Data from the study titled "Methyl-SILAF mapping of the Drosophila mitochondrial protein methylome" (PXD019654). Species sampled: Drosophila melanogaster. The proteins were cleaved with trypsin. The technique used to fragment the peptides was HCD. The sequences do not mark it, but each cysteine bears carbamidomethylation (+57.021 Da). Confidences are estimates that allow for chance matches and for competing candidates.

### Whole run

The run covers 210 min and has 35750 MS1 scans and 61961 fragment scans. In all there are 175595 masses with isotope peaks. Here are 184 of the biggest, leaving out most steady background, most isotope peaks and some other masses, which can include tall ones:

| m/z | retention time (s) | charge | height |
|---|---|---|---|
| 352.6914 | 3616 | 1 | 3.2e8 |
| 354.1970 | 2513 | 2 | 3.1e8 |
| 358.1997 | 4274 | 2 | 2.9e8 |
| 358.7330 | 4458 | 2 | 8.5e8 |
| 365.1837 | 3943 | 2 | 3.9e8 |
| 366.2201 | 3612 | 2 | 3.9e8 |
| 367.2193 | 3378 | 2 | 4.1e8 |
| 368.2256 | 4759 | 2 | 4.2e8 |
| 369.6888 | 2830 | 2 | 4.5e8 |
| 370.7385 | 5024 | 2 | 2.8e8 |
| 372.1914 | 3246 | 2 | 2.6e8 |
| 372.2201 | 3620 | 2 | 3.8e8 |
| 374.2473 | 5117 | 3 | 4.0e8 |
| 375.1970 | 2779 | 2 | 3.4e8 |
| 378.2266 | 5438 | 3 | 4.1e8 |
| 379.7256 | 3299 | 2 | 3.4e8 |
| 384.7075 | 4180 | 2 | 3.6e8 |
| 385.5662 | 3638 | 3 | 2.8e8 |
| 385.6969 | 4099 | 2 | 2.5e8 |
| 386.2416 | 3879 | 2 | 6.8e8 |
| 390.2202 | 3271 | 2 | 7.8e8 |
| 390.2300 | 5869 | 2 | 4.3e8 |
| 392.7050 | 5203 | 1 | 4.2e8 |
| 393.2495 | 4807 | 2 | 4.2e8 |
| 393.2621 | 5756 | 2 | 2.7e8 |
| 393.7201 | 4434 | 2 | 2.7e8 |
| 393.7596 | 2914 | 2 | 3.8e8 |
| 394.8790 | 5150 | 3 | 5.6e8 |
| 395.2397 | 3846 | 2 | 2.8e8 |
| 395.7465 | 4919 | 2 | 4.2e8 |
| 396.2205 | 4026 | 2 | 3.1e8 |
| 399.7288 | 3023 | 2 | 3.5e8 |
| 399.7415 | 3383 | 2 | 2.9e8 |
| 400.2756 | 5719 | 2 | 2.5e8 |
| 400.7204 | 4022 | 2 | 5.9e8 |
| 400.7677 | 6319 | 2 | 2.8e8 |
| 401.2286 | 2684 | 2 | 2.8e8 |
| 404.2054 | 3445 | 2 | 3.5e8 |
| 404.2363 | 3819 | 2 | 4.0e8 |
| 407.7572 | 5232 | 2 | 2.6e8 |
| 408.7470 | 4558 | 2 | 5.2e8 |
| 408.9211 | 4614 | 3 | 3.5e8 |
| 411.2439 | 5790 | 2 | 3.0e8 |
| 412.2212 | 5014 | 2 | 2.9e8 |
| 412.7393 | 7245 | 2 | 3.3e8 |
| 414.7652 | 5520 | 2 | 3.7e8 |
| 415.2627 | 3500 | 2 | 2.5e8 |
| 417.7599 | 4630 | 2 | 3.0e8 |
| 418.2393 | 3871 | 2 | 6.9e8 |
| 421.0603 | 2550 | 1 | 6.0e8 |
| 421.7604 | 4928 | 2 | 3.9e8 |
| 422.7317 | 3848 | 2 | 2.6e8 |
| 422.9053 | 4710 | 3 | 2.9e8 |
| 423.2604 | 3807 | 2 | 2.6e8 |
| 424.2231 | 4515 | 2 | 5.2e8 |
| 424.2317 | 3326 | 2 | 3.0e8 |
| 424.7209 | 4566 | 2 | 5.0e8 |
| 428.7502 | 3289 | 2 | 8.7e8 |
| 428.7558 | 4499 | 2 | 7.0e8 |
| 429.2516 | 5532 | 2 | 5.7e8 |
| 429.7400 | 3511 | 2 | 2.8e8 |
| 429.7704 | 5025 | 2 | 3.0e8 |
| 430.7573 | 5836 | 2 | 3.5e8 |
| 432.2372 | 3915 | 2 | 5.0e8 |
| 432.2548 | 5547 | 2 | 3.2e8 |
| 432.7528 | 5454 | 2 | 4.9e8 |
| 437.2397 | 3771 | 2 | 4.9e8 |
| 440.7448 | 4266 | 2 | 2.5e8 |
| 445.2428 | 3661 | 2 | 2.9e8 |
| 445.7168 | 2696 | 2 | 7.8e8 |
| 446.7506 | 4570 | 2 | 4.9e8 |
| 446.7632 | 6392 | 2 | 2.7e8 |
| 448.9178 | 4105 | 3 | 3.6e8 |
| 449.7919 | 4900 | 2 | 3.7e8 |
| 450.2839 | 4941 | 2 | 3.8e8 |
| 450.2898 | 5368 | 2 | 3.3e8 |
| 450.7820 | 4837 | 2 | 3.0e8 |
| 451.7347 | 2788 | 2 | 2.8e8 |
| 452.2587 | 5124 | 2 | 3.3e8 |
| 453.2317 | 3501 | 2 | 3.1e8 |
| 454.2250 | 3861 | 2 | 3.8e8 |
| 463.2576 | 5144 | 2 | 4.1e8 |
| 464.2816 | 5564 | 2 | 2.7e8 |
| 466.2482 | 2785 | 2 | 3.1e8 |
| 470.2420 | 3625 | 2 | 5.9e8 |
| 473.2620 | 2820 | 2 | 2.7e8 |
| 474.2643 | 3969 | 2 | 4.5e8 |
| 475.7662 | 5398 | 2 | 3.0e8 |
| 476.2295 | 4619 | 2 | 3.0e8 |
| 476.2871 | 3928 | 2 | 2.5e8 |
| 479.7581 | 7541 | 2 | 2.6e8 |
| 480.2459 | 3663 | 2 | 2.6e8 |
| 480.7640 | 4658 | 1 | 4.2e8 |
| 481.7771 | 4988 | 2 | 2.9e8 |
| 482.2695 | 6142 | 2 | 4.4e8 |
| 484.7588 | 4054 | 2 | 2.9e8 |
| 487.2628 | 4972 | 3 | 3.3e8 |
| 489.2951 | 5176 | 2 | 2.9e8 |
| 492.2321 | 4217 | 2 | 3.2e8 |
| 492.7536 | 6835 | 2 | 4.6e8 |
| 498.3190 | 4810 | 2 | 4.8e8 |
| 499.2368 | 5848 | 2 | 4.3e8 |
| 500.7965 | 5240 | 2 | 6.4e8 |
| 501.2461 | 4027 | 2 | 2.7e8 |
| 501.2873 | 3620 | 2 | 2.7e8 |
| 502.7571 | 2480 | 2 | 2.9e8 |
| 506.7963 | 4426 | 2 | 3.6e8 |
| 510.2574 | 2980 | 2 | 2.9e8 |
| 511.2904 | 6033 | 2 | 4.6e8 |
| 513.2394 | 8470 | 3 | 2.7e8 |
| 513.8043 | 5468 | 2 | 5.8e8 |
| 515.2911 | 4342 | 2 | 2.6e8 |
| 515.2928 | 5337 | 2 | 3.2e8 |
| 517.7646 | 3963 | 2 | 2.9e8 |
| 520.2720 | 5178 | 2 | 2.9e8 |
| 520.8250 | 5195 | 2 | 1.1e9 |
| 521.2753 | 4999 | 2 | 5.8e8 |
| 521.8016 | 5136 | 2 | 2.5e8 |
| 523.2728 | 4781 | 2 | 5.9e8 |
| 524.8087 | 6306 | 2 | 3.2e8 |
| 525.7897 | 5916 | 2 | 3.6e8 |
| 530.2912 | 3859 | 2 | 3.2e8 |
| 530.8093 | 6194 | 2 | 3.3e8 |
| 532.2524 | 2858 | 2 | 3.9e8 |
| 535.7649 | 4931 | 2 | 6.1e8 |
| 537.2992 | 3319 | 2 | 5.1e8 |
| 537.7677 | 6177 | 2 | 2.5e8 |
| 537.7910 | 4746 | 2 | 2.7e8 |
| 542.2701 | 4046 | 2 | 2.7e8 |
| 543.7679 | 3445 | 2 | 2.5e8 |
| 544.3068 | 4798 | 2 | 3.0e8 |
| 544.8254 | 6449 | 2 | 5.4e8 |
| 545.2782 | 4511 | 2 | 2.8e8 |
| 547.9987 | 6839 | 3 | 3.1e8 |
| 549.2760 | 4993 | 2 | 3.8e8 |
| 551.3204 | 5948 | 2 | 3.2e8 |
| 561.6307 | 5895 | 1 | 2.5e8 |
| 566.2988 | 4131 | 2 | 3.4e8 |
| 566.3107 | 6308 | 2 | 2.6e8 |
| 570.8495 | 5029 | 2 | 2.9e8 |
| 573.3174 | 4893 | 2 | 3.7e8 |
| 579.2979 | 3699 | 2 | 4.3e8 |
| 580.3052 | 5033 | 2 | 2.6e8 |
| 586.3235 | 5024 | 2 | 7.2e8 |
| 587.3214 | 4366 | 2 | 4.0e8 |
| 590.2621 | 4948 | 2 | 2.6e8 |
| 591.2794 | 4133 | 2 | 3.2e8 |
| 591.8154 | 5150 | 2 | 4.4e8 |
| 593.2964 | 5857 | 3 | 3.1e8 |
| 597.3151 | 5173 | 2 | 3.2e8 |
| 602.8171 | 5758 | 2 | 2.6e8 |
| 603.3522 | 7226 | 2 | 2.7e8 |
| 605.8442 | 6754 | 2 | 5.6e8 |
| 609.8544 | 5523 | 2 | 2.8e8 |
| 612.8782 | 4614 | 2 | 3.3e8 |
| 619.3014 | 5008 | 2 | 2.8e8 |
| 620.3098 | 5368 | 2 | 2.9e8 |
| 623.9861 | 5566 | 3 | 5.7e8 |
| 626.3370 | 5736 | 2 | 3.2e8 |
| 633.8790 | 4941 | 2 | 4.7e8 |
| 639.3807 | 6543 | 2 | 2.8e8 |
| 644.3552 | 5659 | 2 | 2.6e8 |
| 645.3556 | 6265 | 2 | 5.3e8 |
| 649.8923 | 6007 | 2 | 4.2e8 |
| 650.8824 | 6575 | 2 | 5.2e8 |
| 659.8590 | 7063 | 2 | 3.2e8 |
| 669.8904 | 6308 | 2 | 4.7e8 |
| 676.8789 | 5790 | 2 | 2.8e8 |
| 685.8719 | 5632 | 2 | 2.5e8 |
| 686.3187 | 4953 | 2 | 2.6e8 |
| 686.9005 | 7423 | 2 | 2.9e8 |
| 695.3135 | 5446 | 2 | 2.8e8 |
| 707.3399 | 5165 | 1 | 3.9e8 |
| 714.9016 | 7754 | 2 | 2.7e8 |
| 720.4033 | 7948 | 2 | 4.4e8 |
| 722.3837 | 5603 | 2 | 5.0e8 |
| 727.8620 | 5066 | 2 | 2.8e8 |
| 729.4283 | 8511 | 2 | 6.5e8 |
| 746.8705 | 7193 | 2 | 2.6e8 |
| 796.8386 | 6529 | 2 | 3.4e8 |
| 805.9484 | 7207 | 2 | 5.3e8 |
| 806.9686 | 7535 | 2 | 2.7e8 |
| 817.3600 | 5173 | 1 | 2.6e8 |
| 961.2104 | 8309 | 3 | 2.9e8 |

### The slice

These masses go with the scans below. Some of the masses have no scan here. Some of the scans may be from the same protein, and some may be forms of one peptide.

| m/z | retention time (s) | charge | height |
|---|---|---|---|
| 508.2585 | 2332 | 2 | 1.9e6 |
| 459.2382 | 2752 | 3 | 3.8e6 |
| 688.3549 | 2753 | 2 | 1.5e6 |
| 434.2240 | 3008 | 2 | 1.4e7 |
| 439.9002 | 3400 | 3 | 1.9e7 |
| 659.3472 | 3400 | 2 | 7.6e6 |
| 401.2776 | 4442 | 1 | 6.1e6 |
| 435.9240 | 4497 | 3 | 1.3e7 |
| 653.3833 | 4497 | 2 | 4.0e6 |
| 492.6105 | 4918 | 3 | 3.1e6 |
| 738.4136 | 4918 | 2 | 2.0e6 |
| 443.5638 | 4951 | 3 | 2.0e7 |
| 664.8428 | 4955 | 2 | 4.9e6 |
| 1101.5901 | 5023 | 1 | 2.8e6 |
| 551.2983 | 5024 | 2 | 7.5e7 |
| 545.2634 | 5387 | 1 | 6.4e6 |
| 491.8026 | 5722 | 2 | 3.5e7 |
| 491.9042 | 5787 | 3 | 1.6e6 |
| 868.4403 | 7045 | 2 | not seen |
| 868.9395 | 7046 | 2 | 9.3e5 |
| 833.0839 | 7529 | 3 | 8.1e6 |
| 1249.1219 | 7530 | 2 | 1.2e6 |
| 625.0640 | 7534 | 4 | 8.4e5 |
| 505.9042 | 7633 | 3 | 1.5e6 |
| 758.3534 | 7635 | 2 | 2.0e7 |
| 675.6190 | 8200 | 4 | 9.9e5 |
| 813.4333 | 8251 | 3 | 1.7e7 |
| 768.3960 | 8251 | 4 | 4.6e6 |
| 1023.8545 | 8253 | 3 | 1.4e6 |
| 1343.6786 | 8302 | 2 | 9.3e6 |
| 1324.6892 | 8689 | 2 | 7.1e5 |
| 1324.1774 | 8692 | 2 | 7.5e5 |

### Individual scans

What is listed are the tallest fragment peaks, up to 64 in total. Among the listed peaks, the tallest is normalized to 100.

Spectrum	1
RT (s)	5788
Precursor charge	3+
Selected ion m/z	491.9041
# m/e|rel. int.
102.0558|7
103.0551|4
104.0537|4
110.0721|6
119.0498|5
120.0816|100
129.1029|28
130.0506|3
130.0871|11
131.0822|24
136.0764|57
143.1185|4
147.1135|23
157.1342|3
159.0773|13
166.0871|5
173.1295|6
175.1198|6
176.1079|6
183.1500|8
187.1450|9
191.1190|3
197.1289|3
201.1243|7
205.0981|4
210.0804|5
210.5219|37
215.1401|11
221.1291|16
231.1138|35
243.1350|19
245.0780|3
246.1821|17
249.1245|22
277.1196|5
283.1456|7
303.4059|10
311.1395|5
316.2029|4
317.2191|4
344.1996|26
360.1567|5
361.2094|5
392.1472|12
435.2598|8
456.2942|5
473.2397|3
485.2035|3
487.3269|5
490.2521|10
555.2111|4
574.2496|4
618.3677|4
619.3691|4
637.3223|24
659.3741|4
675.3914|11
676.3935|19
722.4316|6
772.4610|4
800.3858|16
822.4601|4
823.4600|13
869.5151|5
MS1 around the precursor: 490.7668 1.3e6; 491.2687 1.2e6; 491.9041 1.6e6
Fragment annotation: {"120.08": "immonium F", "136.08": "immonium Y", "129.10": "y1-H2O+", "637.32": "y5+", "131.08": "a2+", "147.11": "y1+", "249.12": "internal FE-CO", "246.18": "y2+", "800.39": "y6+", "159.08": "b2+", "392.15": "internal FED", "130.09": "y1-NH3+", "490.25": "y4+", "283.15": "internal YF-CO", "102.06": "immonium E", "277.12": "internal FE", "311.14": "internal YF", "361.21": "y3+", "555.21": "internal YFED", "574.25": "b6+", "245.08": "internal ED"}
Proposed peptide: ASNTAEVYFEDVK via the M+1 peak (firm, 99%)

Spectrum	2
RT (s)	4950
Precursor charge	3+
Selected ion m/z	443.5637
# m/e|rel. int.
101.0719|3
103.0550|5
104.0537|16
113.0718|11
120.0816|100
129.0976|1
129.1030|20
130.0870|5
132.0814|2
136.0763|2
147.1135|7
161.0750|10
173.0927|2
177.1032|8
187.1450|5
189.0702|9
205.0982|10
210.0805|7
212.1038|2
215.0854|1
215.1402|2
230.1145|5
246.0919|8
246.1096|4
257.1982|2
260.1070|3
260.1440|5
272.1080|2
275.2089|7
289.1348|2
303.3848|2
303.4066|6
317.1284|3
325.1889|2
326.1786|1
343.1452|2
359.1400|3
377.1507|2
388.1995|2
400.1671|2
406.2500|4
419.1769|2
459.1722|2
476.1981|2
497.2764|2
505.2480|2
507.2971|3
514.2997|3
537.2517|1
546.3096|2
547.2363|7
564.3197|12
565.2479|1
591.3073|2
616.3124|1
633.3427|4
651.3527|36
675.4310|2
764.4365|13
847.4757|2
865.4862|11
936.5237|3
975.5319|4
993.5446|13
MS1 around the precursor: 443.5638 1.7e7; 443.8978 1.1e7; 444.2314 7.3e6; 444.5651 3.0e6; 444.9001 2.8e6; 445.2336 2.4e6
Fragment annotation: {"120.08": "immonium F", "651.35": "y6+", "129.10": "y1-H2O+", "104.05": "immonium M", "764.44": "y7+", "993.54": "y10+", "564.32": "y5+", "865.49": "y8+", "161.08": "internal GM-CO", "205.10": "b2+", "189.07": "internal GM", "177.10": "a2+", "246.09": "internal GMG", "275.21": "y2+", "547.24": "b6-H2O+", "147.11": "y1+", "187.15": "internal TL-CO", "260.14": "internal MK", "230.11": "internal GAT", "130.09": "y1-NH3+", "406.25": "y3+", "246.11": "internal SGT", "975.53": "y10-H2O+", "633.34": "y6-H2O+", "507.30": "y4+", "260.11": "internal MGA", "317.13": "internal GMGA", "936.52": "y9+", "212.10": "internal GAT-H2O", "546.31": "y5-H2O+", "377.15": "internal SGTM", "215.14": "internal TL", "497.28": "y10++", "591.31": "y12++", "847.48": "y8-H2O+", "257.20": "y2-H2O+", "173.09": "internal AT", "326.18": "y6++", "565.25": "b6+", "537.25": "a6+"}
Proposed peptide: FGMGATLSGTMKK (firm, 99%)

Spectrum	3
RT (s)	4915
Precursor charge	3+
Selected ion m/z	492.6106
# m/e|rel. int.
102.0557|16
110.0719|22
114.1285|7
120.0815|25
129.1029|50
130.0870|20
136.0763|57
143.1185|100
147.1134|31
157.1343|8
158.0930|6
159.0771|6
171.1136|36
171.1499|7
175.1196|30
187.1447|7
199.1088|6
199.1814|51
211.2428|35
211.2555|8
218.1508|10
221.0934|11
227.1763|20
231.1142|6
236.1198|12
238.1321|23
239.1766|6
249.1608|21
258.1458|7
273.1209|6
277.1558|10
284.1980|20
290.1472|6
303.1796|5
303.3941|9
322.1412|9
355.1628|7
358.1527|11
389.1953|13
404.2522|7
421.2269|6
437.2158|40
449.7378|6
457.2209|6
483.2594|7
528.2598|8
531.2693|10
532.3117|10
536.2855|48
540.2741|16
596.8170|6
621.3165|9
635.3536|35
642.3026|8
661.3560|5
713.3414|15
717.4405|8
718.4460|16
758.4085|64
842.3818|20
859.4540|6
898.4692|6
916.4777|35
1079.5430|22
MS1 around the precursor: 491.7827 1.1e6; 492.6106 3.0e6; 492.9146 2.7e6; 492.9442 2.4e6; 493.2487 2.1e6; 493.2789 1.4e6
Fragment annotation: {"143.12": "a2+", "758.41": "y6+", "136.08": "immonium Y", "199.18": "internal IL-CO", "129.10": "y1-H2O+", "171.11": "b2+", "916.48": "y8+", "147.11": "y1+", "1079.54": "y9+", "249.16": "internal LY-CO", "227.18": "internal IL", "284.20": "b3+", "130.09": "y1-NH3+", "540.27": "y9++", "102.06": "immonium E", "277.16": "internal LY", "531.27": "y9-H2O++", "532.31": "y4+", "322.14": "internal YGT", "483.26": "internal PEQK", "355.16": "internal PEQ", "404.25": "y3+", "258.15": "y2-H2O+", "859.45": "y7+", "596.82": "y10++", "898.47": "y8-H2O+", "449.74": "y8-H2O++", "159.08": "internal GT", "421.23": "y7-H2O++", "199.11": "internal TP", "661.36": "y5+"}
Proposed peptide: GILLYGTPEQKEK (firm, 99%)
Probably co-isolated: YGHVANAEVVFDR (3+), giving y1+ 175.12, b2+ 221.09, y2+ 290.15, b3+ 358.15, y3+ 437.22, b4+ 457.22, b5+ 528.26, y4+ 536.29, y5+ 635.35, b6+ 642.30, b7+ 713.34, b8+ 842.38

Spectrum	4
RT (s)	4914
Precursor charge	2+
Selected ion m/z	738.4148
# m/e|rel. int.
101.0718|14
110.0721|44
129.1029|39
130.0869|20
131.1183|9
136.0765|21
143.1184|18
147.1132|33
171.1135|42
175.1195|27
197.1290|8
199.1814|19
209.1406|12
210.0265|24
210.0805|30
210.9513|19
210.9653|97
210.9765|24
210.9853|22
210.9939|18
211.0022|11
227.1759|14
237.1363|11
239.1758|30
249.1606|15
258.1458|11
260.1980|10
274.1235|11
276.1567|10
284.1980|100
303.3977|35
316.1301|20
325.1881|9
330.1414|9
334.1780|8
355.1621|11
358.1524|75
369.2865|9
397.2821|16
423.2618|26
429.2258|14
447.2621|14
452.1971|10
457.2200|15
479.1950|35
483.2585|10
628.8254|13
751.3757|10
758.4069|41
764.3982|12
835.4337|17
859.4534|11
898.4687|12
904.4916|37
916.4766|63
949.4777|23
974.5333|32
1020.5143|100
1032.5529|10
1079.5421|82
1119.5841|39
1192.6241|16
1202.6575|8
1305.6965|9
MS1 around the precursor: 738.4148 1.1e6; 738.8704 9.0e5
The same neutral mass as scan 3, at another charge and at about the same time. The peaks in common include that scan's b2+, b3+, y1+, y6+, y7+, y8+ and y9+.
Fragment annotation: {"284.20": "b3+", "1079.54": "y9+", "916.48": "y8+", "171.11": "b2+", "758.41": "y6+", "129.10": "y1-H2O+", "147.11": "y1+", "136.08": "immonium Y", "130.09": "y1-NH3+", "143.12": "a2+", "397.28": "b4+", "1192.62": "y10+", "101.07": "immonium Q", "447.26": "internal LLYG", "898.47": "y8-H2O+", "258.15": "y2-H2O+", "355.16": "internal PEQ", "859.45": "y7+", "483.26": "internal PEQK", "276.16": "y2+", "369.29": "a4+", "334.18": "internal LYG"}
Proposed peptide: GILLYGTPEQKEK (firm, 99%)

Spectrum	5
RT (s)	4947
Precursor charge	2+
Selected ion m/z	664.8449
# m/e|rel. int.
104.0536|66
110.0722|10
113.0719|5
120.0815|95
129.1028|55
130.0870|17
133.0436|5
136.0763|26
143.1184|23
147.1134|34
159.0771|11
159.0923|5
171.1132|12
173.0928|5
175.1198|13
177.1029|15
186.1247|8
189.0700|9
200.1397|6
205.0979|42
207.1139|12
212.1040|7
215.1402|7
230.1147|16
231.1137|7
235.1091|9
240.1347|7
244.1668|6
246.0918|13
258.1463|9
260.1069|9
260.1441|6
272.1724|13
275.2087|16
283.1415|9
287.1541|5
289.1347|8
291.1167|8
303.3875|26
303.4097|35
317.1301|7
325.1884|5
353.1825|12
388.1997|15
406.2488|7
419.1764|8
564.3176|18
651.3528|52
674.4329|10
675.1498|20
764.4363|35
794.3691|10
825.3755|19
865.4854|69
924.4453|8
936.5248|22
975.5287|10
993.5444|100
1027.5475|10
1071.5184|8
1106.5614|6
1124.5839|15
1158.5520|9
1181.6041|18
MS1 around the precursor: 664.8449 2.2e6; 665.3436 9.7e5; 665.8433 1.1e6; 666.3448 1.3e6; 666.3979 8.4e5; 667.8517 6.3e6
The same neutral mass as scan 2, in a different charge state and at about the same time. Recurring here: that scan's y2+, y3+, y5+, y6+, y7+, y8+, y9+ and y10+.
Fragment annotation: {"993.54": "y10+", "120.08": "immonium F", "865.49": "y8+", "104.05": "immonium M", "129.10": "y1-H2O+", "651.35": "y6+", "205.10": "b2+", "764.44": "y7+", "147.11": "y1+", "936.52": "y9+", "564.32": "y5+", "1181.60": "y12+", "130.09": "y1-NH3+", "230.11": "internal GAT", "275.21": "y2+", "177.10": "a2+", "1124.58": "y11+", "246.09": "internal GMG", "159.08": "internal GT", "975.53": "y10-H2O+", "189.07": "internal GM", "258.15": "internal LSG", "260.11": "internal MGA", "406.25": "y3+", "317.13": "internal GMGA", "215.14": "internal TL", "240.13": "internal LSG-H2O", "212.10": "internal GAT-H2O", "260.14": "internal MK", "173.09": "internal AT"}
Proposed peptide: FGMGATLSGTMKK (firm, 99%)

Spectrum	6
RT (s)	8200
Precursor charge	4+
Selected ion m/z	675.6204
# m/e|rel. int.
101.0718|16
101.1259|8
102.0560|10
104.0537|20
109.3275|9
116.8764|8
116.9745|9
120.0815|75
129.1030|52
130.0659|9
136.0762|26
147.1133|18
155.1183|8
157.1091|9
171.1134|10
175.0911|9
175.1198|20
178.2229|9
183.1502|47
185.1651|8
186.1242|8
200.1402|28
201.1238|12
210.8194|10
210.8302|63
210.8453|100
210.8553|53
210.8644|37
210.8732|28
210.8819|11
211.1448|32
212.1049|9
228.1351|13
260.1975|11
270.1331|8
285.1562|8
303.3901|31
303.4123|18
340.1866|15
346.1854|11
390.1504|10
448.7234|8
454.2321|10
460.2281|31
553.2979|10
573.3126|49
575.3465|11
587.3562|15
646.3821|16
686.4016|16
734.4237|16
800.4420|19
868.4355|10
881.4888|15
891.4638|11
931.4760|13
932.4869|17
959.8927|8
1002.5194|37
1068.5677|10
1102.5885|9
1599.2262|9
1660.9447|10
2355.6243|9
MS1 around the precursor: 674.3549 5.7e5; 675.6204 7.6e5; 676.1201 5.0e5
Fragment annotation: {"120.08": "immonium F", "573.31": "y5+", "183.15": "a2+", "1002.52": "y9+", "211.14": "b2+", "460.23": "y4+", "175.12": "y1+", "104.05": "immonium M", "800.44": "y7+", "932.49": "y8+ isotope", "686.40": "y6+", "340.19": "internal PIE", "931.48": "y8+", "346.19": "y3+", "102.06": "immonium E", "454.23": "internal PIEN", "553.30": "internal PIENV", "157.11": "y1-H2O+"}
Proposed peptide: IPIENVLGKEGDGFKVAMNILNNGR via the M+1 peak (good, 85%)

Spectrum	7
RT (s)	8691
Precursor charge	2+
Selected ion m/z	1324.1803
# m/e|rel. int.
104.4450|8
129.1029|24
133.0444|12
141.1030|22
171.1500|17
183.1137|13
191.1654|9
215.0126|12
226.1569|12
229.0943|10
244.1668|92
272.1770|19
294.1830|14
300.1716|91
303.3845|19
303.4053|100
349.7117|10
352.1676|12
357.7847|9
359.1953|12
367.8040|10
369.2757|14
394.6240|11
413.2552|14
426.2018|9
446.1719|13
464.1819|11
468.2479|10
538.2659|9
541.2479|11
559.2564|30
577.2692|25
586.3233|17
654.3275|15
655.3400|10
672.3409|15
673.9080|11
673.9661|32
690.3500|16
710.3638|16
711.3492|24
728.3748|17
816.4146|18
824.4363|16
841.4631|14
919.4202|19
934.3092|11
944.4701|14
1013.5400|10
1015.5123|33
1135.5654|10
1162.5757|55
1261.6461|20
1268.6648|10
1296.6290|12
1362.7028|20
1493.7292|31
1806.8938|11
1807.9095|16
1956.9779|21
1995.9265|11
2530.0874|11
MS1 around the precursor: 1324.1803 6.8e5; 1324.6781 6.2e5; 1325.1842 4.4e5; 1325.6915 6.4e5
Fragment annotation: {"244.17": "y2+", "300.17": "b2+", "1162.58": "y10+", "1015.51": "y9+", "1493.73": "y13+", "711.35": "b7-NH3+", "129.10": "y1-H2O+", "1362.70": "y12+", "1261.65": "y11+", "272.18": "a2+", "816.41": "y7+", "586.32": "y5+", "728.37": "b7+", "1807.91": "y16+ isotope", "710.36": "b7-H2O+", "824.44": "b8-NH3+", "654.33": "b6-NH3+", "944.47": "y8+", "413.26": "b3+", "841.46": "b8+", "359.20": "y3+", "226.16": "y2-H2O+", "1806.89": "y16+", "229.09": "internal NGG"}
Proposed peptide: IWISNGGIAEIMTVFAQTEQVDPK (firm, 99%)

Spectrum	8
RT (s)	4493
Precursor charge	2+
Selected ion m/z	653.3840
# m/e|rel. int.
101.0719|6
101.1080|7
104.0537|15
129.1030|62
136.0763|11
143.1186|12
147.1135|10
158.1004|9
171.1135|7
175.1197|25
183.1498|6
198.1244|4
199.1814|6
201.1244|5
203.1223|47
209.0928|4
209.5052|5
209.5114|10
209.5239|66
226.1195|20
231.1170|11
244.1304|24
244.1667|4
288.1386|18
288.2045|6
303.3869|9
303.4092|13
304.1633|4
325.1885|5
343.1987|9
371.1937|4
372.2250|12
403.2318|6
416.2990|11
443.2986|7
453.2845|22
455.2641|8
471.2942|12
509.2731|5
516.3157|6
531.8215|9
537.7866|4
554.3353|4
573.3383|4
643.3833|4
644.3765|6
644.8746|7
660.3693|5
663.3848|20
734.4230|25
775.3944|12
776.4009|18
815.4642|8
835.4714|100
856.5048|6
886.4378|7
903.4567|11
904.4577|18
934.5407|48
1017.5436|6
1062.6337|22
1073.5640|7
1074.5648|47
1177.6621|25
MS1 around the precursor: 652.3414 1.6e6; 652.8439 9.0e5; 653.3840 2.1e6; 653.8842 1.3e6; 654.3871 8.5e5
Fragment annotation: {"835.47": "y7+", "934.54": "y8+", "1177.66": "y10+", "734.42": "y6+", "175.12": "y1+", "244.13": "b2+", "1062.63": "y9+", "453.28": "b4-H2O+", "663.38": "y5+", "226.12": "b2-H2O+", "471.29": "b4+", "372.23": "b3+", "531.82": "y9++", "343.20": "internal DKV", "101.11": "a1+", "443.30": "a4+", "644.87": "prec-NH3++", "403.23": "y3+", "644.38": "prec-H2O++", "516.32": "y4+", "201.12": "internal VT", "554.34": "b5-H2O+", "304.16": "y2+", "643.38": "b6+"}
Proposed peptide: KDKVTAFIVER (firm, 99%)

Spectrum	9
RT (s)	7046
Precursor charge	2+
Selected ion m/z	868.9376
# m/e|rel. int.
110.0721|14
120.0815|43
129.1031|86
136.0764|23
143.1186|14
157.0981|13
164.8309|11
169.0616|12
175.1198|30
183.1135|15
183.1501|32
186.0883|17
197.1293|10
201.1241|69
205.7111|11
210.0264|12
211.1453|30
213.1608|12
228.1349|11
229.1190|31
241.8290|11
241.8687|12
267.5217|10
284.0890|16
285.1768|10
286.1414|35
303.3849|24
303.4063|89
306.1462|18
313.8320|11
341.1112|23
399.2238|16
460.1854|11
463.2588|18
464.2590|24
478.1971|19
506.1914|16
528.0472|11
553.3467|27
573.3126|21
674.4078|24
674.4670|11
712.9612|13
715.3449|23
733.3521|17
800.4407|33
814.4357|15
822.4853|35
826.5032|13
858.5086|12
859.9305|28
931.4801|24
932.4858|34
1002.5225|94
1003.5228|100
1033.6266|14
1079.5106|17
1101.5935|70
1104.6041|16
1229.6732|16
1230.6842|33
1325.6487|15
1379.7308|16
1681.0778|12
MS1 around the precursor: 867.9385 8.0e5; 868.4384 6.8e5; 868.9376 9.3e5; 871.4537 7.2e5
Fragment annotation: {"1003.52": "y9+ isotope", "1002.52": "y9+", "1101.59": "y10+", "120.08": "immonium F", "932.49": "y8+ isotope", "1230.68": "y11+ isotope", "800.44": "y7+", "175.12": "y1+", "931.48": "y8+", "341.11": "b4-H2O+", "715.34": "b7-H2O+", "573.31": "y5+", "478.20": "a5+", "733.35": "b7+", "284.09": "b3-H2O+", "1229.67": "y11+", "506.19": "b5+", "169.06": "b2-H2O+"}
Proposed peptide: EGDGFKVAMNILNNGR via the M+2 peak (good, 90%)

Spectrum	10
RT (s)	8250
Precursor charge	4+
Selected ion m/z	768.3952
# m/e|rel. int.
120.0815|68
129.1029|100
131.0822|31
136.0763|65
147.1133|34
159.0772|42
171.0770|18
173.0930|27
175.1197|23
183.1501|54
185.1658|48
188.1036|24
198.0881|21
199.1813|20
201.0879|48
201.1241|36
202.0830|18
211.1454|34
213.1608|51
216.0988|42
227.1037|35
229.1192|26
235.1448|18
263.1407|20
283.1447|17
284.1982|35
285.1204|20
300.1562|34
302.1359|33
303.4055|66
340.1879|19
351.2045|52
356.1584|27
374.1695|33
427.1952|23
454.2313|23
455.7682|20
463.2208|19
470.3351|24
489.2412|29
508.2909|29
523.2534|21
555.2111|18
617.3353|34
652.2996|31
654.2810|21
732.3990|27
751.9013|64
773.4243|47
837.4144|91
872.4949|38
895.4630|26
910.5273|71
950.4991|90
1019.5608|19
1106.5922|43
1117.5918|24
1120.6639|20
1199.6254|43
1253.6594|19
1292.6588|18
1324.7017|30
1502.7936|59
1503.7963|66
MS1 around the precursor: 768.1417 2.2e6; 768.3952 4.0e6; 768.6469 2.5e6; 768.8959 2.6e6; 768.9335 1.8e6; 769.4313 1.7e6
Fragment annotation: {"129.10": "y1-H2O+", "837.41": "y8+", "950.50": "y9+", "120.08": "immonium F", "1503.80": "y14+ isotope", "136.08": "immonium Y", "751.90": "y14++", "1502.79": "y14+", "351.20": "y3+", "159.08": "b2+", "872.49": "y16++", "147.11": "y1+", "300.16": "internal AEV", "302.14": "internal TAE", "374.17": "b4+", "131.08": "a2+", "652.30": "y6+", "356.16": "b4-H2O+", "1117.59": "y20++", "427.20": "b5-H2O+", "454.23": "internal PIEN", "523.25": "y5+", "340.19": "internal PIE", "463.22": "internal AEVY", "555.21": "internal YFED", "1292.66": "y12+"}
Proposed peptide: ASNTAEVYFEDVKIPIENVLGKEGDGFK via the M+1 peak (good, 90%)

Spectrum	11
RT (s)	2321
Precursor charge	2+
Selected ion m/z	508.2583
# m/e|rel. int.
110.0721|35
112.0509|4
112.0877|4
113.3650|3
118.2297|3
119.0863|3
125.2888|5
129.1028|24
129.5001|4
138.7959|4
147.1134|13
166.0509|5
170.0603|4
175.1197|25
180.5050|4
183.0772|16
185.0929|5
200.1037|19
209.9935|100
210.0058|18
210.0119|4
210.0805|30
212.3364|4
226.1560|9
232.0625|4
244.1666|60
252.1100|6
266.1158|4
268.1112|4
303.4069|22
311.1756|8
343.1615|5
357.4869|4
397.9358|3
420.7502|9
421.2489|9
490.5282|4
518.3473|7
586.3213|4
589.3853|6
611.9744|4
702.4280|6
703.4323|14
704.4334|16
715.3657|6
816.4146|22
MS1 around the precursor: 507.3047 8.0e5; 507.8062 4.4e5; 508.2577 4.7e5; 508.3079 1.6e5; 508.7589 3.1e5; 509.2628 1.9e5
Against scan 7, this peptide measures about 1631.84 Da lighter. Recurring here: that scan's y2+, y5+ and y7+.
Fragment annotation: {"244.17": "y2+", "129.10": "y1-H2O+", "816.41": "y7+", "200.10": "b2+", "183.08": "b2-NH3+", "147.11": "y1+", "226.16": "y2-H2O+", "715.37": "y6+", "343.16": "internal QVD", "586.32": "y5+"}
Proposed peptide: AQTEQVDPK (firm, 99%)

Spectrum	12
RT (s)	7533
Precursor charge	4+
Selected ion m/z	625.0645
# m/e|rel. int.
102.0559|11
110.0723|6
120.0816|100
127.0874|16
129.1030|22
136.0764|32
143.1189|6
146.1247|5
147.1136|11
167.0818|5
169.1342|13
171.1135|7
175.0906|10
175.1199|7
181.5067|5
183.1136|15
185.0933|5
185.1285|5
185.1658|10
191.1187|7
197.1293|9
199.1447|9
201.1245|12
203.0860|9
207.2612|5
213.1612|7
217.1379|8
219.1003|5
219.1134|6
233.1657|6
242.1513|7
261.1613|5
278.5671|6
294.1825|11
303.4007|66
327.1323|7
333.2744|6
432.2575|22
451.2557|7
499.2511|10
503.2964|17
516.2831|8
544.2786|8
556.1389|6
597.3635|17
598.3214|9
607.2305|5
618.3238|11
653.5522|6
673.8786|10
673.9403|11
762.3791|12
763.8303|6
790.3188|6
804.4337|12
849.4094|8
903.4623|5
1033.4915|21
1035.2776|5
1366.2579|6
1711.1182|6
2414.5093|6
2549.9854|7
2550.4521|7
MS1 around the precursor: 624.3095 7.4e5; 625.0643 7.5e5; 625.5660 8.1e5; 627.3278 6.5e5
Fragment annotation: {"120.08": "immonium F", "136.08": "immonium Y", "432.26": "y4+", "1033.49": "y11+", "503.30": "y5+", "762.38": "y8+", "618.32": "y6+", "102.06": "immonium E", "499.25": "b5+", "598.32": "b6+", "849.41": "y9+", "175.12": "y1+", "171.11": "b2+", "242.15": "b3+", "143.12": "a2+", "903.46": "b9+"}
Proposed peptide: VAAEQVYAAFALTEPSSGSDAGSIR (firm, 99%)

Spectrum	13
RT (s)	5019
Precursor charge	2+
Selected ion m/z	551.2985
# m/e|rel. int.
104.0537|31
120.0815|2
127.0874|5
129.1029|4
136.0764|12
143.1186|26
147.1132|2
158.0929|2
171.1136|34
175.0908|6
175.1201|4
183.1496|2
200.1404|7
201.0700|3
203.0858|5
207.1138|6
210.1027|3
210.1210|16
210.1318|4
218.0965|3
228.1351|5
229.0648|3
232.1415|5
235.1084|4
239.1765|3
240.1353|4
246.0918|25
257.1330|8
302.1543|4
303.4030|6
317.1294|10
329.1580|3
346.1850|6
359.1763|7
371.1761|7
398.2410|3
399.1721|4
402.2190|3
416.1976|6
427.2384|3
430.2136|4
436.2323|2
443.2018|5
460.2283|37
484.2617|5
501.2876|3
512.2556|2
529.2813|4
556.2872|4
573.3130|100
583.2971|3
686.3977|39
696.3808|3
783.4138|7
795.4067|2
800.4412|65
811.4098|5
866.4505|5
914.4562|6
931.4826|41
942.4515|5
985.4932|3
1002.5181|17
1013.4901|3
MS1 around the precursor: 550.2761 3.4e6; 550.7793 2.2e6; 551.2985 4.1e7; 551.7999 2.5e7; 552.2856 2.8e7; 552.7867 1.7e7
Fragment annotation: {"573.31": "y5+", "800.44": "y7+", "931.48": "y8+", "686.40": "y6+", "460.23": "y4+", "171.11": "b2+", "104.05": "immonium M", "143.12": "a2+", "246.09": "internal MN", "1002.52": "y9+", "317.13": "internal AMN", "200.14": "internal NI-CO", "783.41": "y7-NH3+", "359.18": "internal MNI", "346.19": "y3+", "416.20": "b4+", "914.46": "y8-NH3+", "175.09": "internal AM-CO", "443.20": "y4-NH3+", "232.14": "y2+", "228.14": "internal NI", "203.09": "internal AM", "430.21": "internal AMNI", "175.12": "y1+", "556.29": "y5-NH3+", "529.28": "b5+", "399.17": "b4-NH3+", "302.15": "b3+", "985.49": "y9-NH3+", "329.16": "y3-NH3+", "218.10": "internal MN-CO", "501.29": "a5+", "512.26": "b5-NH3+", "158.09": "y1-NH3+"}
Proposed peptide: VAMNILNNGR (firm, 99%)

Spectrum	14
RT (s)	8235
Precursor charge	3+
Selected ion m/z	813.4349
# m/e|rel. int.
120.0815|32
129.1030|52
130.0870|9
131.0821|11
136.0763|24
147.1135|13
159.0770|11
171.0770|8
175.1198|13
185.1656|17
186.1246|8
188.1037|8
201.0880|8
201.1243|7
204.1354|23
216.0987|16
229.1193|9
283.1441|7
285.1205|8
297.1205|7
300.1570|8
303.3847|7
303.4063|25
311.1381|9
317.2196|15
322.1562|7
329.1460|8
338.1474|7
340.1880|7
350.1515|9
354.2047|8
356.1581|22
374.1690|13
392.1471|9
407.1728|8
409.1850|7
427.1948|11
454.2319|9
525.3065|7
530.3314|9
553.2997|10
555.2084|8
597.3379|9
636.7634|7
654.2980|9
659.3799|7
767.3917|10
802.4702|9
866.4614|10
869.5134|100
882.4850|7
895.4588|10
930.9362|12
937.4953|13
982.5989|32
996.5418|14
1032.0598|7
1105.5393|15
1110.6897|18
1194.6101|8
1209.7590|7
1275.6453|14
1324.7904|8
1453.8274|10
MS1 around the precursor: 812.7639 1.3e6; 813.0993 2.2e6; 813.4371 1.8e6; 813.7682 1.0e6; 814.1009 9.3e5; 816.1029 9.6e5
Fragment annotation: {"869.51": "y8+", "129.10": "y1-H2O+", "120.08": "immonium F", "982.60": "y9+", "136.08": "immonium Y", "204.14": "y2+", "356.16": "b4-H2O+", "1110.69": "y10+", "216.10": "internal NT", "317.22": "y3+", "996.54": "y17++", "374.17": "b4+", "147.11": "y1+", "159.08": "b2+", "131.08": "a2+", "427.19": "b5-H2O+", "1453.83": "y13+", "553.30": "internal PIENV", "229.12": "internal EV", "311.14": "internal YF", "454.23": "internal PIEN", "392.15": "internal FED", "130.09": "y1-NH3+", "530.33": "y5+", "188.10": "internal NT-CO", "186.12": "y2-H2O+", "300.16": "internal AEV", "555.21": "internal YFED", "1324.79": "y12+", "201.09": "internal AE", "201.12": "internal EV-CO", "340.19": "internal PIE", "659.38": "y6+", "283.14": "internal YF-CO", "1209.76": "y11+", "1032.06": "y18++", "882.49": "y15++"}
Proposed peptide: ASNTAEVYFEDVKIPIENVLGK via the M+2 peak (firm, 99%)

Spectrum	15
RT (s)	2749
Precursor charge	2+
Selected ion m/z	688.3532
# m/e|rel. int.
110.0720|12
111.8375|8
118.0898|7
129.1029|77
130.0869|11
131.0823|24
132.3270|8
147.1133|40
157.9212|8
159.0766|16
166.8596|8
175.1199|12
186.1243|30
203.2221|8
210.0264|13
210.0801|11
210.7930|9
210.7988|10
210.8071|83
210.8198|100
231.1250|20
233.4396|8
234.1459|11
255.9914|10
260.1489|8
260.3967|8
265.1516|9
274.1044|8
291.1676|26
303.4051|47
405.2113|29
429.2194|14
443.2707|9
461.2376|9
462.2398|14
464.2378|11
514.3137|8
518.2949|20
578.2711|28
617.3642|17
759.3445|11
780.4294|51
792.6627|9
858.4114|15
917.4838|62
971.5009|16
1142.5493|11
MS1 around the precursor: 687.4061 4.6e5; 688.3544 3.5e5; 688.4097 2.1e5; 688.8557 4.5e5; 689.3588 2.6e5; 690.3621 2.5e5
Fragment annotation: {"129.10": "y1-H2O+", "917.48": "y8+", "780.43": "y7+", "147.11": "y1+", "186.12": "internal GK", "405.21": "y4+", "578.27": "b6-H2O+", "291.17": "y3+", "131.08": "a2+", "518.29": "y5+", "617.36": "y6+", "159.08": "b2+", "971.50": "b9+", "858.41": "b8+", "110.07": "immonium H", "234.15": "y2+", "759.34": "b7+", "130.09": "y1-NH3+", "274.10": "b3+"}
Proposed peptide: SADGKHYVLNGSK (firm, 99%)

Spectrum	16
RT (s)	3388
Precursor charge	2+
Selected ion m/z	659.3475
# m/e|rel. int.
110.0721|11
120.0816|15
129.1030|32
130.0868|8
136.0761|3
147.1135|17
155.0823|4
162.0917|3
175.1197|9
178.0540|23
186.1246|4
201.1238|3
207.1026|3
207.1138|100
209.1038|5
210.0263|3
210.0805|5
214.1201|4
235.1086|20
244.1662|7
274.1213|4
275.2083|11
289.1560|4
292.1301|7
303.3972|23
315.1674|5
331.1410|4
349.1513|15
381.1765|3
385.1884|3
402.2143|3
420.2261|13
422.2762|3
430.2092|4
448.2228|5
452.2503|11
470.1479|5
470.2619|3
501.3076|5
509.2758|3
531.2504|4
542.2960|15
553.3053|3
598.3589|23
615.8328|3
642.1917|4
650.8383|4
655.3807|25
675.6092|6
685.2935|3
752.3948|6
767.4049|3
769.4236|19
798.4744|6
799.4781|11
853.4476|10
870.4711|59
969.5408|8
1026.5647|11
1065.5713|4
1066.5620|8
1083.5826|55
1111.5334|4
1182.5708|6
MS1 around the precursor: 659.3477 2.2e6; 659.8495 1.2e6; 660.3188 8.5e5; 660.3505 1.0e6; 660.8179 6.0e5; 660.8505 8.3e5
Fragment annotation: {"207.11": "a2+", "870.47": "y8+", "1083.58": "y11+", "129.10": "y1-H2O+", "655.38": "y6+", "598.36": "y5+", "235.11": "b2+", "769.42": "y7+", "147.11": "y1+", "542.30": "y11++", "120.08": "immonium F", "349.15": "b4+", "420.23": "a5+", "452.25": "internal PPEK", "1026.56": "y10+", "275.21": "y2+", "853.45": "y8-NH3+", "1066.56": "y11-NH3+", "130.09": "y1-NH3+", "969.54": "y9+", "292.13": "b3+", "752.39": "y7-NH3+", "315.17": "internal VTN", "501.31": "y4+", "448.22": "b5+", "1065.57": "y11-H2O+", "214.12": "internal GGV", "155.08": "internal GP", "331.14": "b4-H2O+", "430.21": "b5-H2O+", "274.12": "b3-H2O+", "650.84": "prec-NH3++", "615.83": "y12++", "381.18": "internal GPPE", "201.12": "internal VT"}
Proposed peptide: SFGGVTNGPPEKK (firm, 99%)

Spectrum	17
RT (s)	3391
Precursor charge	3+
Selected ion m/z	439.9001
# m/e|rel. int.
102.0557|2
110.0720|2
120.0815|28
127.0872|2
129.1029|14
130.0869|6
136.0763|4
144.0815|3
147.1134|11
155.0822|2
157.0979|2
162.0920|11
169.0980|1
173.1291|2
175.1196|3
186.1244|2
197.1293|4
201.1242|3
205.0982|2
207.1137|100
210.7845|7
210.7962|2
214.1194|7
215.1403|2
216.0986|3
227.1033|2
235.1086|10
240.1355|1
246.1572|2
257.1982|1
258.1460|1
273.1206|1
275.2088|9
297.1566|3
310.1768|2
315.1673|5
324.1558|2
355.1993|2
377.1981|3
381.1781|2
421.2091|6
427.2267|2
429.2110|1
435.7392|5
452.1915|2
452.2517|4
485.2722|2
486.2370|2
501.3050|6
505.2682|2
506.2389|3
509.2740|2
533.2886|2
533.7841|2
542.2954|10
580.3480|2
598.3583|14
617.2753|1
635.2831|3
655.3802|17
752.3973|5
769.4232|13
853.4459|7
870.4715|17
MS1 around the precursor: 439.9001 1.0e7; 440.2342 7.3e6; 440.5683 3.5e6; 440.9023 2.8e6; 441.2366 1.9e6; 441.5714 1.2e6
The same neutral mass as scan 16, at another charge and at about the same time. The peaks in common include that scan's y1+, y2+, y4+, y5+, y6+, y7+, y8+ and y11++.
Fragment annotation: {"207.11": "a2+", "120.08": "immonium F", "655.38": "y6+", "870.47": "y8+", "129.10": "y1-H2O+", "598.36": "y5+", "769.42": "y7+", "147.11": "y1+", "542.30": "y11++", "235.11": "b2+", "275.21": "y2+", "214.12": "internal GGV", "853.45": "y8-NH3+", "501.31": "y4+", "130.09": "y1-NH3+", "752.40": "y7-NH3+", "435.74": "y8++", "315.17": "internal VTN", "452.25": "internal PPEK", "201.12": "internal VT", "216.10": "internal TN", "297.16": "internal VTN-H2O", "102.06": "immonium E", "324.16": "internal PPE", "533.78": "y11-NH3++", "355.20": "internal PEK", "427.23": "y8-NH3++", "485.27": "y9++", "155.08": "internal GP", "533.29": "y11-H2O++", "381.18": "internal GPPE", "157.10": "internal GV", "580.35": "y5-H2O+", "227.10": "internal PE", "173.13": "internal VT-CO", "127.09": "internal GP-CO", "505.27": "y10-NH3++", "205.10": "internal FG", "257.20": "y2-H2O+", "240.14": "internal EK-H2O", "273.12": "internal TNG", "258.15": "internal EK"}
Proposed peptide: SFGGVTNGPPEKK (firm, 99%)

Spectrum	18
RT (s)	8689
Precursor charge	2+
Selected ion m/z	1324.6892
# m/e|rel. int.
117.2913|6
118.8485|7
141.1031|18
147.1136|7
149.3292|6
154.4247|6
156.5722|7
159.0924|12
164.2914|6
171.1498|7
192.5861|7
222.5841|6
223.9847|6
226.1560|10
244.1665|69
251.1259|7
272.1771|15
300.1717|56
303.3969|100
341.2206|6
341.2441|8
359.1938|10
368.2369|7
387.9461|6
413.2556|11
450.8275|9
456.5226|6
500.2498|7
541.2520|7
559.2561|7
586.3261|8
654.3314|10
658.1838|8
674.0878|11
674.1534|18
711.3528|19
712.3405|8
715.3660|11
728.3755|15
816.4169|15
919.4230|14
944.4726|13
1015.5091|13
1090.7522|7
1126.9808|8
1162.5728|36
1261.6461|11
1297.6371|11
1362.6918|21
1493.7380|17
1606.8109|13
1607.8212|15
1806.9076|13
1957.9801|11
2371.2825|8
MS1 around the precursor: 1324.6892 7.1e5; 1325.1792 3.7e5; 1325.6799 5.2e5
Fragment annotation: {"244.17": "y2+", "300.17": "b2+", "1162.57": "y10+", "1362.69": "y12+", "711.35": "b7-NH3+", "1493.74": "y13+", "816.42": "y7+", "272.18": "a2+", "1607.82": "y14+ isotope", "728.38": "b7+", "1806.91": "y16+", "944.47": "y8+", "1606.81": "y14+", "1015.51": "y9+", "159.09": "immonium W", "413.26": "b3+", "715.37": "y6+", "1261.65": "y11+", "654.33": "b6-NH3+", "226.16": "y2-H2O+", "359.19": "y3+", "586.33": "y5+", "147.11": "y1+"}
Proposed peptide: IWISNGGIAEIMTVFAQTEQVDPK via the M+1 peak (firm, 98%)

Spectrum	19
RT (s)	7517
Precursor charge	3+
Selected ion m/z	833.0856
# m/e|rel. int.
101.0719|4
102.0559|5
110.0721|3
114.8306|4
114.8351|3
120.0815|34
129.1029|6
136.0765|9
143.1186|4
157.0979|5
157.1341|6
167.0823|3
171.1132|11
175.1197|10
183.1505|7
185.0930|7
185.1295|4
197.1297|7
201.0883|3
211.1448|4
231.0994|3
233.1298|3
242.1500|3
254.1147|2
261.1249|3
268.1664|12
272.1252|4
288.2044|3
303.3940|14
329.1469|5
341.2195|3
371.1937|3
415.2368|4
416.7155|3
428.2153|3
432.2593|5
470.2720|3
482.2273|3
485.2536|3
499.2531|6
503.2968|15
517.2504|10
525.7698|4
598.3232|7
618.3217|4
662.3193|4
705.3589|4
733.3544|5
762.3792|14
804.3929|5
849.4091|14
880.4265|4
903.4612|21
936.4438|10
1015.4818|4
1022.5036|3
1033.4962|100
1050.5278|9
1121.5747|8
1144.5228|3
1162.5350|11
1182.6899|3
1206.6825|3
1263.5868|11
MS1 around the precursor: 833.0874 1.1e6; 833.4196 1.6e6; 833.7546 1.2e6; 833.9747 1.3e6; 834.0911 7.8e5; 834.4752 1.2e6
The same neutral mass as scan 12, at another charge and at about the same time. Recurring here: that scan's b9+, y1+, y4+, y5+, y6+, y8+, y9+ and y11+.
Fragment annotation: {"1033.50": "y11+", "120.08": "immonium F", "903.46": "b9+", "503.30": "y5+", "849.41": "y9+", "762.38": "y8+", "1162.54": "y12+", "171.11": "b2+", "1263.59": "y13+", "936.44": "y10+", "517.25": "y11++", "175.12": "y1+", "136.08": "immonium Y", "1050.53": "b10+", "1121.57": "b11+", "598.32": "b6+", "185.09": "internal PS", "499.25": "b5+", "157.13": "internal AL-CO", "432.26": "y4+", "157.10": "internal PS-CO", "102.06": "immonium E", "329.15": "internal AEQ", "185.13": "internal AL", "415.24": "y4-NH3+", "705.36": "y7+", "618.32": "y6+", "143.12": "a2+", "101.07": "immonium Q", "272.13": "internal AAE", "1015.48": "y11-H2O+", "242.15": "b3+", "231.10": "internal TE", "371.19": "b4+", "201.09": "internal AE", "167.08": "internal PS-H2O", "482.23": "b5-NH3+", "428.22": "internal AEQV", "1144.52": "y12-H2O+", "288.20": "y2+", "254.11": "internal AAE-H2O"}
Proposed peptide: VAAEQVYAAFALTEPSSGSDAGSIR (firm, 99%)

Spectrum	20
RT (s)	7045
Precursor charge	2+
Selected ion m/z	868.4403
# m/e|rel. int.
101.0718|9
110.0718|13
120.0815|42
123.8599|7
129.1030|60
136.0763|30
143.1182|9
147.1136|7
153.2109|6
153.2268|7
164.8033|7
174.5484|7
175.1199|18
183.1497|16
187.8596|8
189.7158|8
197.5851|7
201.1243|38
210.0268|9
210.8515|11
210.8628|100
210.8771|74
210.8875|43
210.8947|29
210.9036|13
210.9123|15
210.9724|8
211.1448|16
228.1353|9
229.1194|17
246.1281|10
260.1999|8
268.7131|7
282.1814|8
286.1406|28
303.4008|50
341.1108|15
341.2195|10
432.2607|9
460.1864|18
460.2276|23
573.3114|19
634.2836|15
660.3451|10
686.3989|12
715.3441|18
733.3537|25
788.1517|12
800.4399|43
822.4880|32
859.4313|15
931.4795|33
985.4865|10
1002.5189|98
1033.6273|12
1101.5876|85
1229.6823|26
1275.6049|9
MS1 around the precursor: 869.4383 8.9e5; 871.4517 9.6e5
Fragment annotation: {"1002.52": "y9+", "1101.59": "y10+", "800.44": "y7+", "120.08": "immonium F", "931.48": "y8+", "1229.68": "y11+", "733.35": "b7+", "460.23": "y4+", "573.31": "y5+", "715.34": "b7-H2O+", "175.12": "y1+", "341.11": "b4-H2O+", "634.28": "b6+", "686.40": "y6+", "341.22": "internal NIL", "985.49": "y9-NH3+", "432.26": "internal GFKV"}
Proposed peptide: EGDGFKVAMNILNNGR via the M+1 peak (firm, 99%)

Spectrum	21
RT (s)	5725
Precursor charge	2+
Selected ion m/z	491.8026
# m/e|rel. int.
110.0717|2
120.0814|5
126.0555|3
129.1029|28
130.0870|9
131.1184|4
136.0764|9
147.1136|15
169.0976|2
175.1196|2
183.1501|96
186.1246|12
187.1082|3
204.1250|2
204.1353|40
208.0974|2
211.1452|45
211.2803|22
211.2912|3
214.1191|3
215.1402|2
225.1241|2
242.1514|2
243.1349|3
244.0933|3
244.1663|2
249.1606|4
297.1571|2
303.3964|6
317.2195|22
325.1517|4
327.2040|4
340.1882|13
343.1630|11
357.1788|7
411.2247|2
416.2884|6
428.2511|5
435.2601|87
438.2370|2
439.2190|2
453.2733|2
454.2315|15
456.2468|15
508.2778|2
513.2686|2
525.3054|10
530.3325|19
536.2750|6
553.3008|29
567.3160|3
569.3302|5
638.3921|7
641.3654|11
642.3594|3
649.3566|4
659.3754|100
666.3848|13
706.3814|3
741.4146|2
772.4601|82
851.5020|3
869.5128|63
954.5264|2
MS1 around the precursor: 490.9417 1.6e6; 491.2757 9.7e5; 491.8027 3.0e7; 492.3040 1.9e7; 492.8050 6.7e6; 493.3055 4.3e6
Fragment annotation: {"659.38": "y6+", "183.15": "a2+", "435.26": "y8++", "772.46": "y7+", "869.51": "y8+", "211.15": "b2+", "204.14": "y2+", "553.30": "internal PIENV", "129.10": "y1-H2O+", "317.22": "y3+", "530.33": "y5+", "454.23": "internal PIEN", "147.11": "y1+", "456.25": "internal IENV", "666.38": "b6+", "340.19": "internal PIE", "186.12": "y2-H2O+", "343.16": "internal ENV", "641.37": "y6-H2O+", "130.09": "y1-NH3+", "357.18": "internal IEN", "638.39": "a6+", "416.29": "y4+", "327.20": "internal NVL", "325.15": "internal ENV-H2O", "649.36": "b6-NH3+", "214.12": "internal NV", "187.11": "y2-NH3+", "851.50": "y8-H2O+", "567.32": "b5+", "243.13": "internal IE", "244.09": "internal EN", "453.27": "b4+", "215.14": "internal IE-CO", "225.12": "internal IE-H2O"}
Proposed peptide: IPIENVLGK (firm, 99%)

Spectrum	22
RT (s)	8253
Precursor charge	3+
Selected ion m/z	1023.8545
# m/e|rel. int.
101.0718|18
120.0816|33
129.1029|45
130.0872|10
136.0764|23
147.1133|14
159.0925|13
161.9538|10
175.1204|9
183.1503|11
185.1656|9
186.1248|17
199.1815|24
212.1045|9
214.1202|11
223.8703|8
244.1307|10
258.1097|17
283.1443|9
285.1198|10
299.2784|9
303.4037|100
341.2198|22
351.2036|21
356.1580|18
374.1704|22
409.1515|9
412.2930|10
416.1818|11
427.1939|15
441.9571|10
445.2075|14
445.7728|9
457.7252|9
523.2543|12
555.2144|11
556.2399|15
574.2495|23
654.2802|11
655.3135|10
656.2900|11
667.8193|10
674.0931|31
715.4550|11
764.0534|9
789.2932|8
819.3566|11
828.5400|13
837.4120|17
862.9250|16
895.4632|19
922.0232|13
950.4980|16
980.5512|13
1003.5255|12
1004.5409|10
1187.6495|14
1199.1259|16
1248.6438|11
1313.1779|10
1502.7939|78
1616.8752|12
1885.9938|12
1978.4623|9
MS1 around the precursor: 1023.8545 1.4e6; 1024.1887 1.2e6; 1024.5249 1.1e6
Fragment annotation: {"1502.79": "y14+", "129.10": "y1-H2O+", "120.08": "immonium F", "136.08": "immonium Y", "574.25": "b6+", "374.17": "b4+", "351.20": "y3+", "356.16": "b4-H2O+", "837.41": "y8+", "1199.13": "y21++", "950.50": "y9+", "427.19": "b5-H2O+", "556.24": "b6-H2O+", "147.11": "y1+", "445.21": "b5+", "922.02": "y17++", "523.25": "y5+", "819.36": "b8-NH3+", "656.29": "b7-NH3+", "555.21": "internal YFED", "416.18": "internal NTAE", "1313.18": "y23++", "130.09": "y1-NH3+", "655.31": "b7-H2O+"}
Proposed peptide: ASNTAEVYFEDVKIPIENVLGKEGDGFK (good, 90%)

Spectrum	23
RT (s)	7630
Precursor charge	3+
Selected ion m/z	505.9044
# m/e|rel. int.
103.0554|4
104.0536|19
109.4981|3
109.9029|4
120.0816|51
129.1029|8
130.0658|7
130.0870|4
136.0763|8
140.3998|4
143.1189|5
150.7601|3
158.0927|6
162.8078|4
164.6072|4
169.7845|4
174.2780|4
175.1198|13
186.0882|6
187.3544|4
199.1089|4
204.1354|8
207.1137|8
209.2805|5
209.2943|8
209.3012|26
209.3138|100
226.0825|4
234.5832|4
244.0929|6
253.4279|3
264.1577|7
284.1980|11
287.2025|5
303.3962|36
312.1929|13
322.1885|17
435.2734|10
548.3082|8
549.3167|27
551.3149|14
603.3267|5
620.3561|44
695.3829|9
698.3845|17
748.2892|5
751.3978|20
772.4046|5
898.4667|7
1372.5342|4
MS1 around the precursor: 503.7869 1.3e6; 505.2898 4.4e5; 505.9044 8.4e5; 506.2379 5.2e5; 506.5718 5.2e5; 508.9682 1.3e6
Fragment annotation: {"120.08": "immonium F", "620.36": "y5+", "549.32": "y4+", "751.40": "y6+", "104.05": "immonium M", "322.19": "y2+", "175.12": "y1+", "435.27": "y3+", "898.47": "y7+", "158.09": "y1-NH3+", "748.29": "b7-NH3+", "603.33": "y5-NH3+"}
Proposed peptide: ASENESFMANIFR (firm, 99%)

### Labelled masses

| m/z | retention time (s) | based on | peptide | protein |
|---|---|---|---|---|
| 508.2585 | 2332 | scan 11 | AQTEQVDPK | Very long-chain specific acyl-CoA dehydrogenase, mitochondrial (C9QPI7) |
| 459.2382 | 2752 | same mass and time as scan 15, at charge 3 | SADGKHYVLNGSK | Very long-chain specific acyl-CoA dehydrogenase, mitochondrial (C9QPI7) |
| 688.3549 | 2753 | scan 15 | SADGKHYVLNGSK | Very long-chain specific acyl-CoA dehydrogenase, mitochondrial (C9QPI7) |
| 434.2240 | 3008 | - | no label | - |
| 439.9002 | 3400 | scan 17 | SFGGVTNGPPEKK | Very long-chain specific acyl-CoA dehydrogenase, mitochondrial (C9QPI7) |
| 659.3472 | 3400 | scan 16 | SFGGVTNGPPEKK | Very long-chain specific acyl-CoA dehydrogenase, mitochondrial (C9QPI7) |
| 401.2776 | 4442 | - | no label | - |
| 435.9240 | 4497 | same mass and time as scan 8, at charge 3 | KDKVTAFIVER | Very long-chain specific acyl-CoA dehydrogenase, mitochondrial (C9QPI7) |
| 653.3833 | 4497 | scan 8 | KDKVTAFIVER | Very long-chain specific acyl-CoA dehydrogenase, mitochondrial (C9QPI7) |
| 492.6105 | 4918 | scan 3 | GILLYGTPEQKEK | Very long-chain specific acyl-CoA dehydrogenase, mitochondrial (C9QPI7) |
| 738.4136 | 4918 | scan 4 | GILLYGTPEQKEK | Very long-chain specific acyl-CoA dehydrogenase, mitochondrial (C9QPI7) |
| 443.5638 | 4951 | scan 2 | FGMGATLSGTMKK | Very long-chain specific acyl-CoA dehydrogenase, mitochondrial (C9QPI7) |
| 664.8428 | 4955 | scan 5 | FGMGATLSGTMKK | Very long-chain specific acyl-CoA dehydrogenase, mitochondrial (C9QPI7) |
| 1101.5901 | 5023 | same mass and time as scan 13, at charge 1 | VAMNILNNGR | Very long-chain specific acyl-CoA dehydrogenase, mitochondrial (C9QPI7) |
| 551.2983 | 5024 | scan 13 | VAMNILNNGR | Very long-chain specific acyl-CoA dehydrogenase, mitochondrial (C9QPI7) |
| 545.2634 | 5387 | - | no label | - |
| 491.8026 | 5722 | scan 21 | IPIENVLGK | Very long-chain specific acyl-CoA dehydrogenase, mitochondrial (C9QPI7) |
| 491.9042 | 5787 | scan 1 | ASNTAEVYFEDVK via the M+1 peak | Very long-chain specific acyl-CoA dehydrogenase, mitochondrial (C9QPI7) |
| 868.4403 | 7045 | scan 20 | EGDGFKVAMNILNNGR via the M+1 peak | Very long-chain specific acyl-CoA dehydrogenase, mitochondrial (C9QPI7) |
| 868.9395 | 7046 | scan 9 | EGDGFKVAMNILNNGR via the M+2 peak | Very long-chain specific acyl-CoA dehydrogenase, mitochondrial (C9QPI7) |
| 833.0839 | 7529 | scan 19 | VAAEQVYAAFALTEPSSGSDAGSIR | Very long-chain specific acyl-CoA dehydrogenase, mitochondrial (C9QPI7) |
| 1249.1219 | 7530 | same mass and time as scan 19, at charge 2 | VAAEQVYAAFALTEPSSGSDAGSIR | Very long-chain specific acyl-CoA dehydrogenase, mitochondrial (C9QPI7) |
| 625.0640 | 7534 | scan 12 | VAAEQVYAAFALTEPSSGSDAGSIR | Very long-chain specific acyl-CoA dehydrogenase, mitochondrial (C9QPI7) |
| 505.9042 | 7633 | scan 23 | ASENESFMANIFR | Very long-chain specific acyl-CoA dehydrogenase, mitochondrial (C9QPI7) |
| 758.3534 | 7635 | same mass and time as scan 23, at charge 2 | ASENESFMANIFR | Very long-chain specific acyl-CoA dehydrogenase, mitochondrial (C9QPI7) |
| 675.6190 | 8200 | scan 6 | IPIENVLGKEGDGFKVAMNILNNGR via the M+1 peak | Very long-chain specific acyl-CoA dehydrogenase, mitochondrial (C9QPI7) |
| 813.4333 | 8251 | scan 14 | ASNTAEVYFEDVKIPIENVLGK via the M+2 peak | Very long-chain specific acyl-CoA dehydrogenase, mitochondrial (C9QPI7) |
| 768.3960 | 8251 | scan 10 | ASNTAEVYFEDVKIPIENVLGKEGDGFK via the M+1 peak | Very long-chain specific acyl-CoA dehydrogenase, mitochondrial (C9QPI7) |
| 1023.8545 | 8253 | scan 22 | ASNTAEVYFEDVKIPIENVLGKEGDGFK | Very long-chain specific acyl-CoA dehydrogenase, mitochondrial (C9QPI7) |
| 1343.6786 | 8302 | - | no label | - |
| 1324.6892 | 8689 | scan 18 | IWISNGGIAEIMTVFAQTEQVDPK via the M+1 peak | Very long-chain specific acyl-CoA dehydrogenase, mitochondrial (C9QPI7) |
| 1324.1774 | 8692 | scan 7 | IWISNGGIAEIMTVFAQTEQVDPK | Very long-chain specific acyl-CoA dehydrogenase, mitochondrial (C9QPI7) |

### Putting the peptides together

- Scans 1, 2, 3, 4, 5, 6, 7, 8, 9, 10, 11, 12, 13, 14, 15, 16, 17, 18, 19, 20, 21, 22 and 23: 16 peptides of Very long-chain specific acyl-CoA dehydrogenase, mitochondrial (CG7461-RB, C9QPI7). These scans cover residues 57-69, 178-190, 195-219, 225-261, 266-289 and 294-344 of its 644 residues.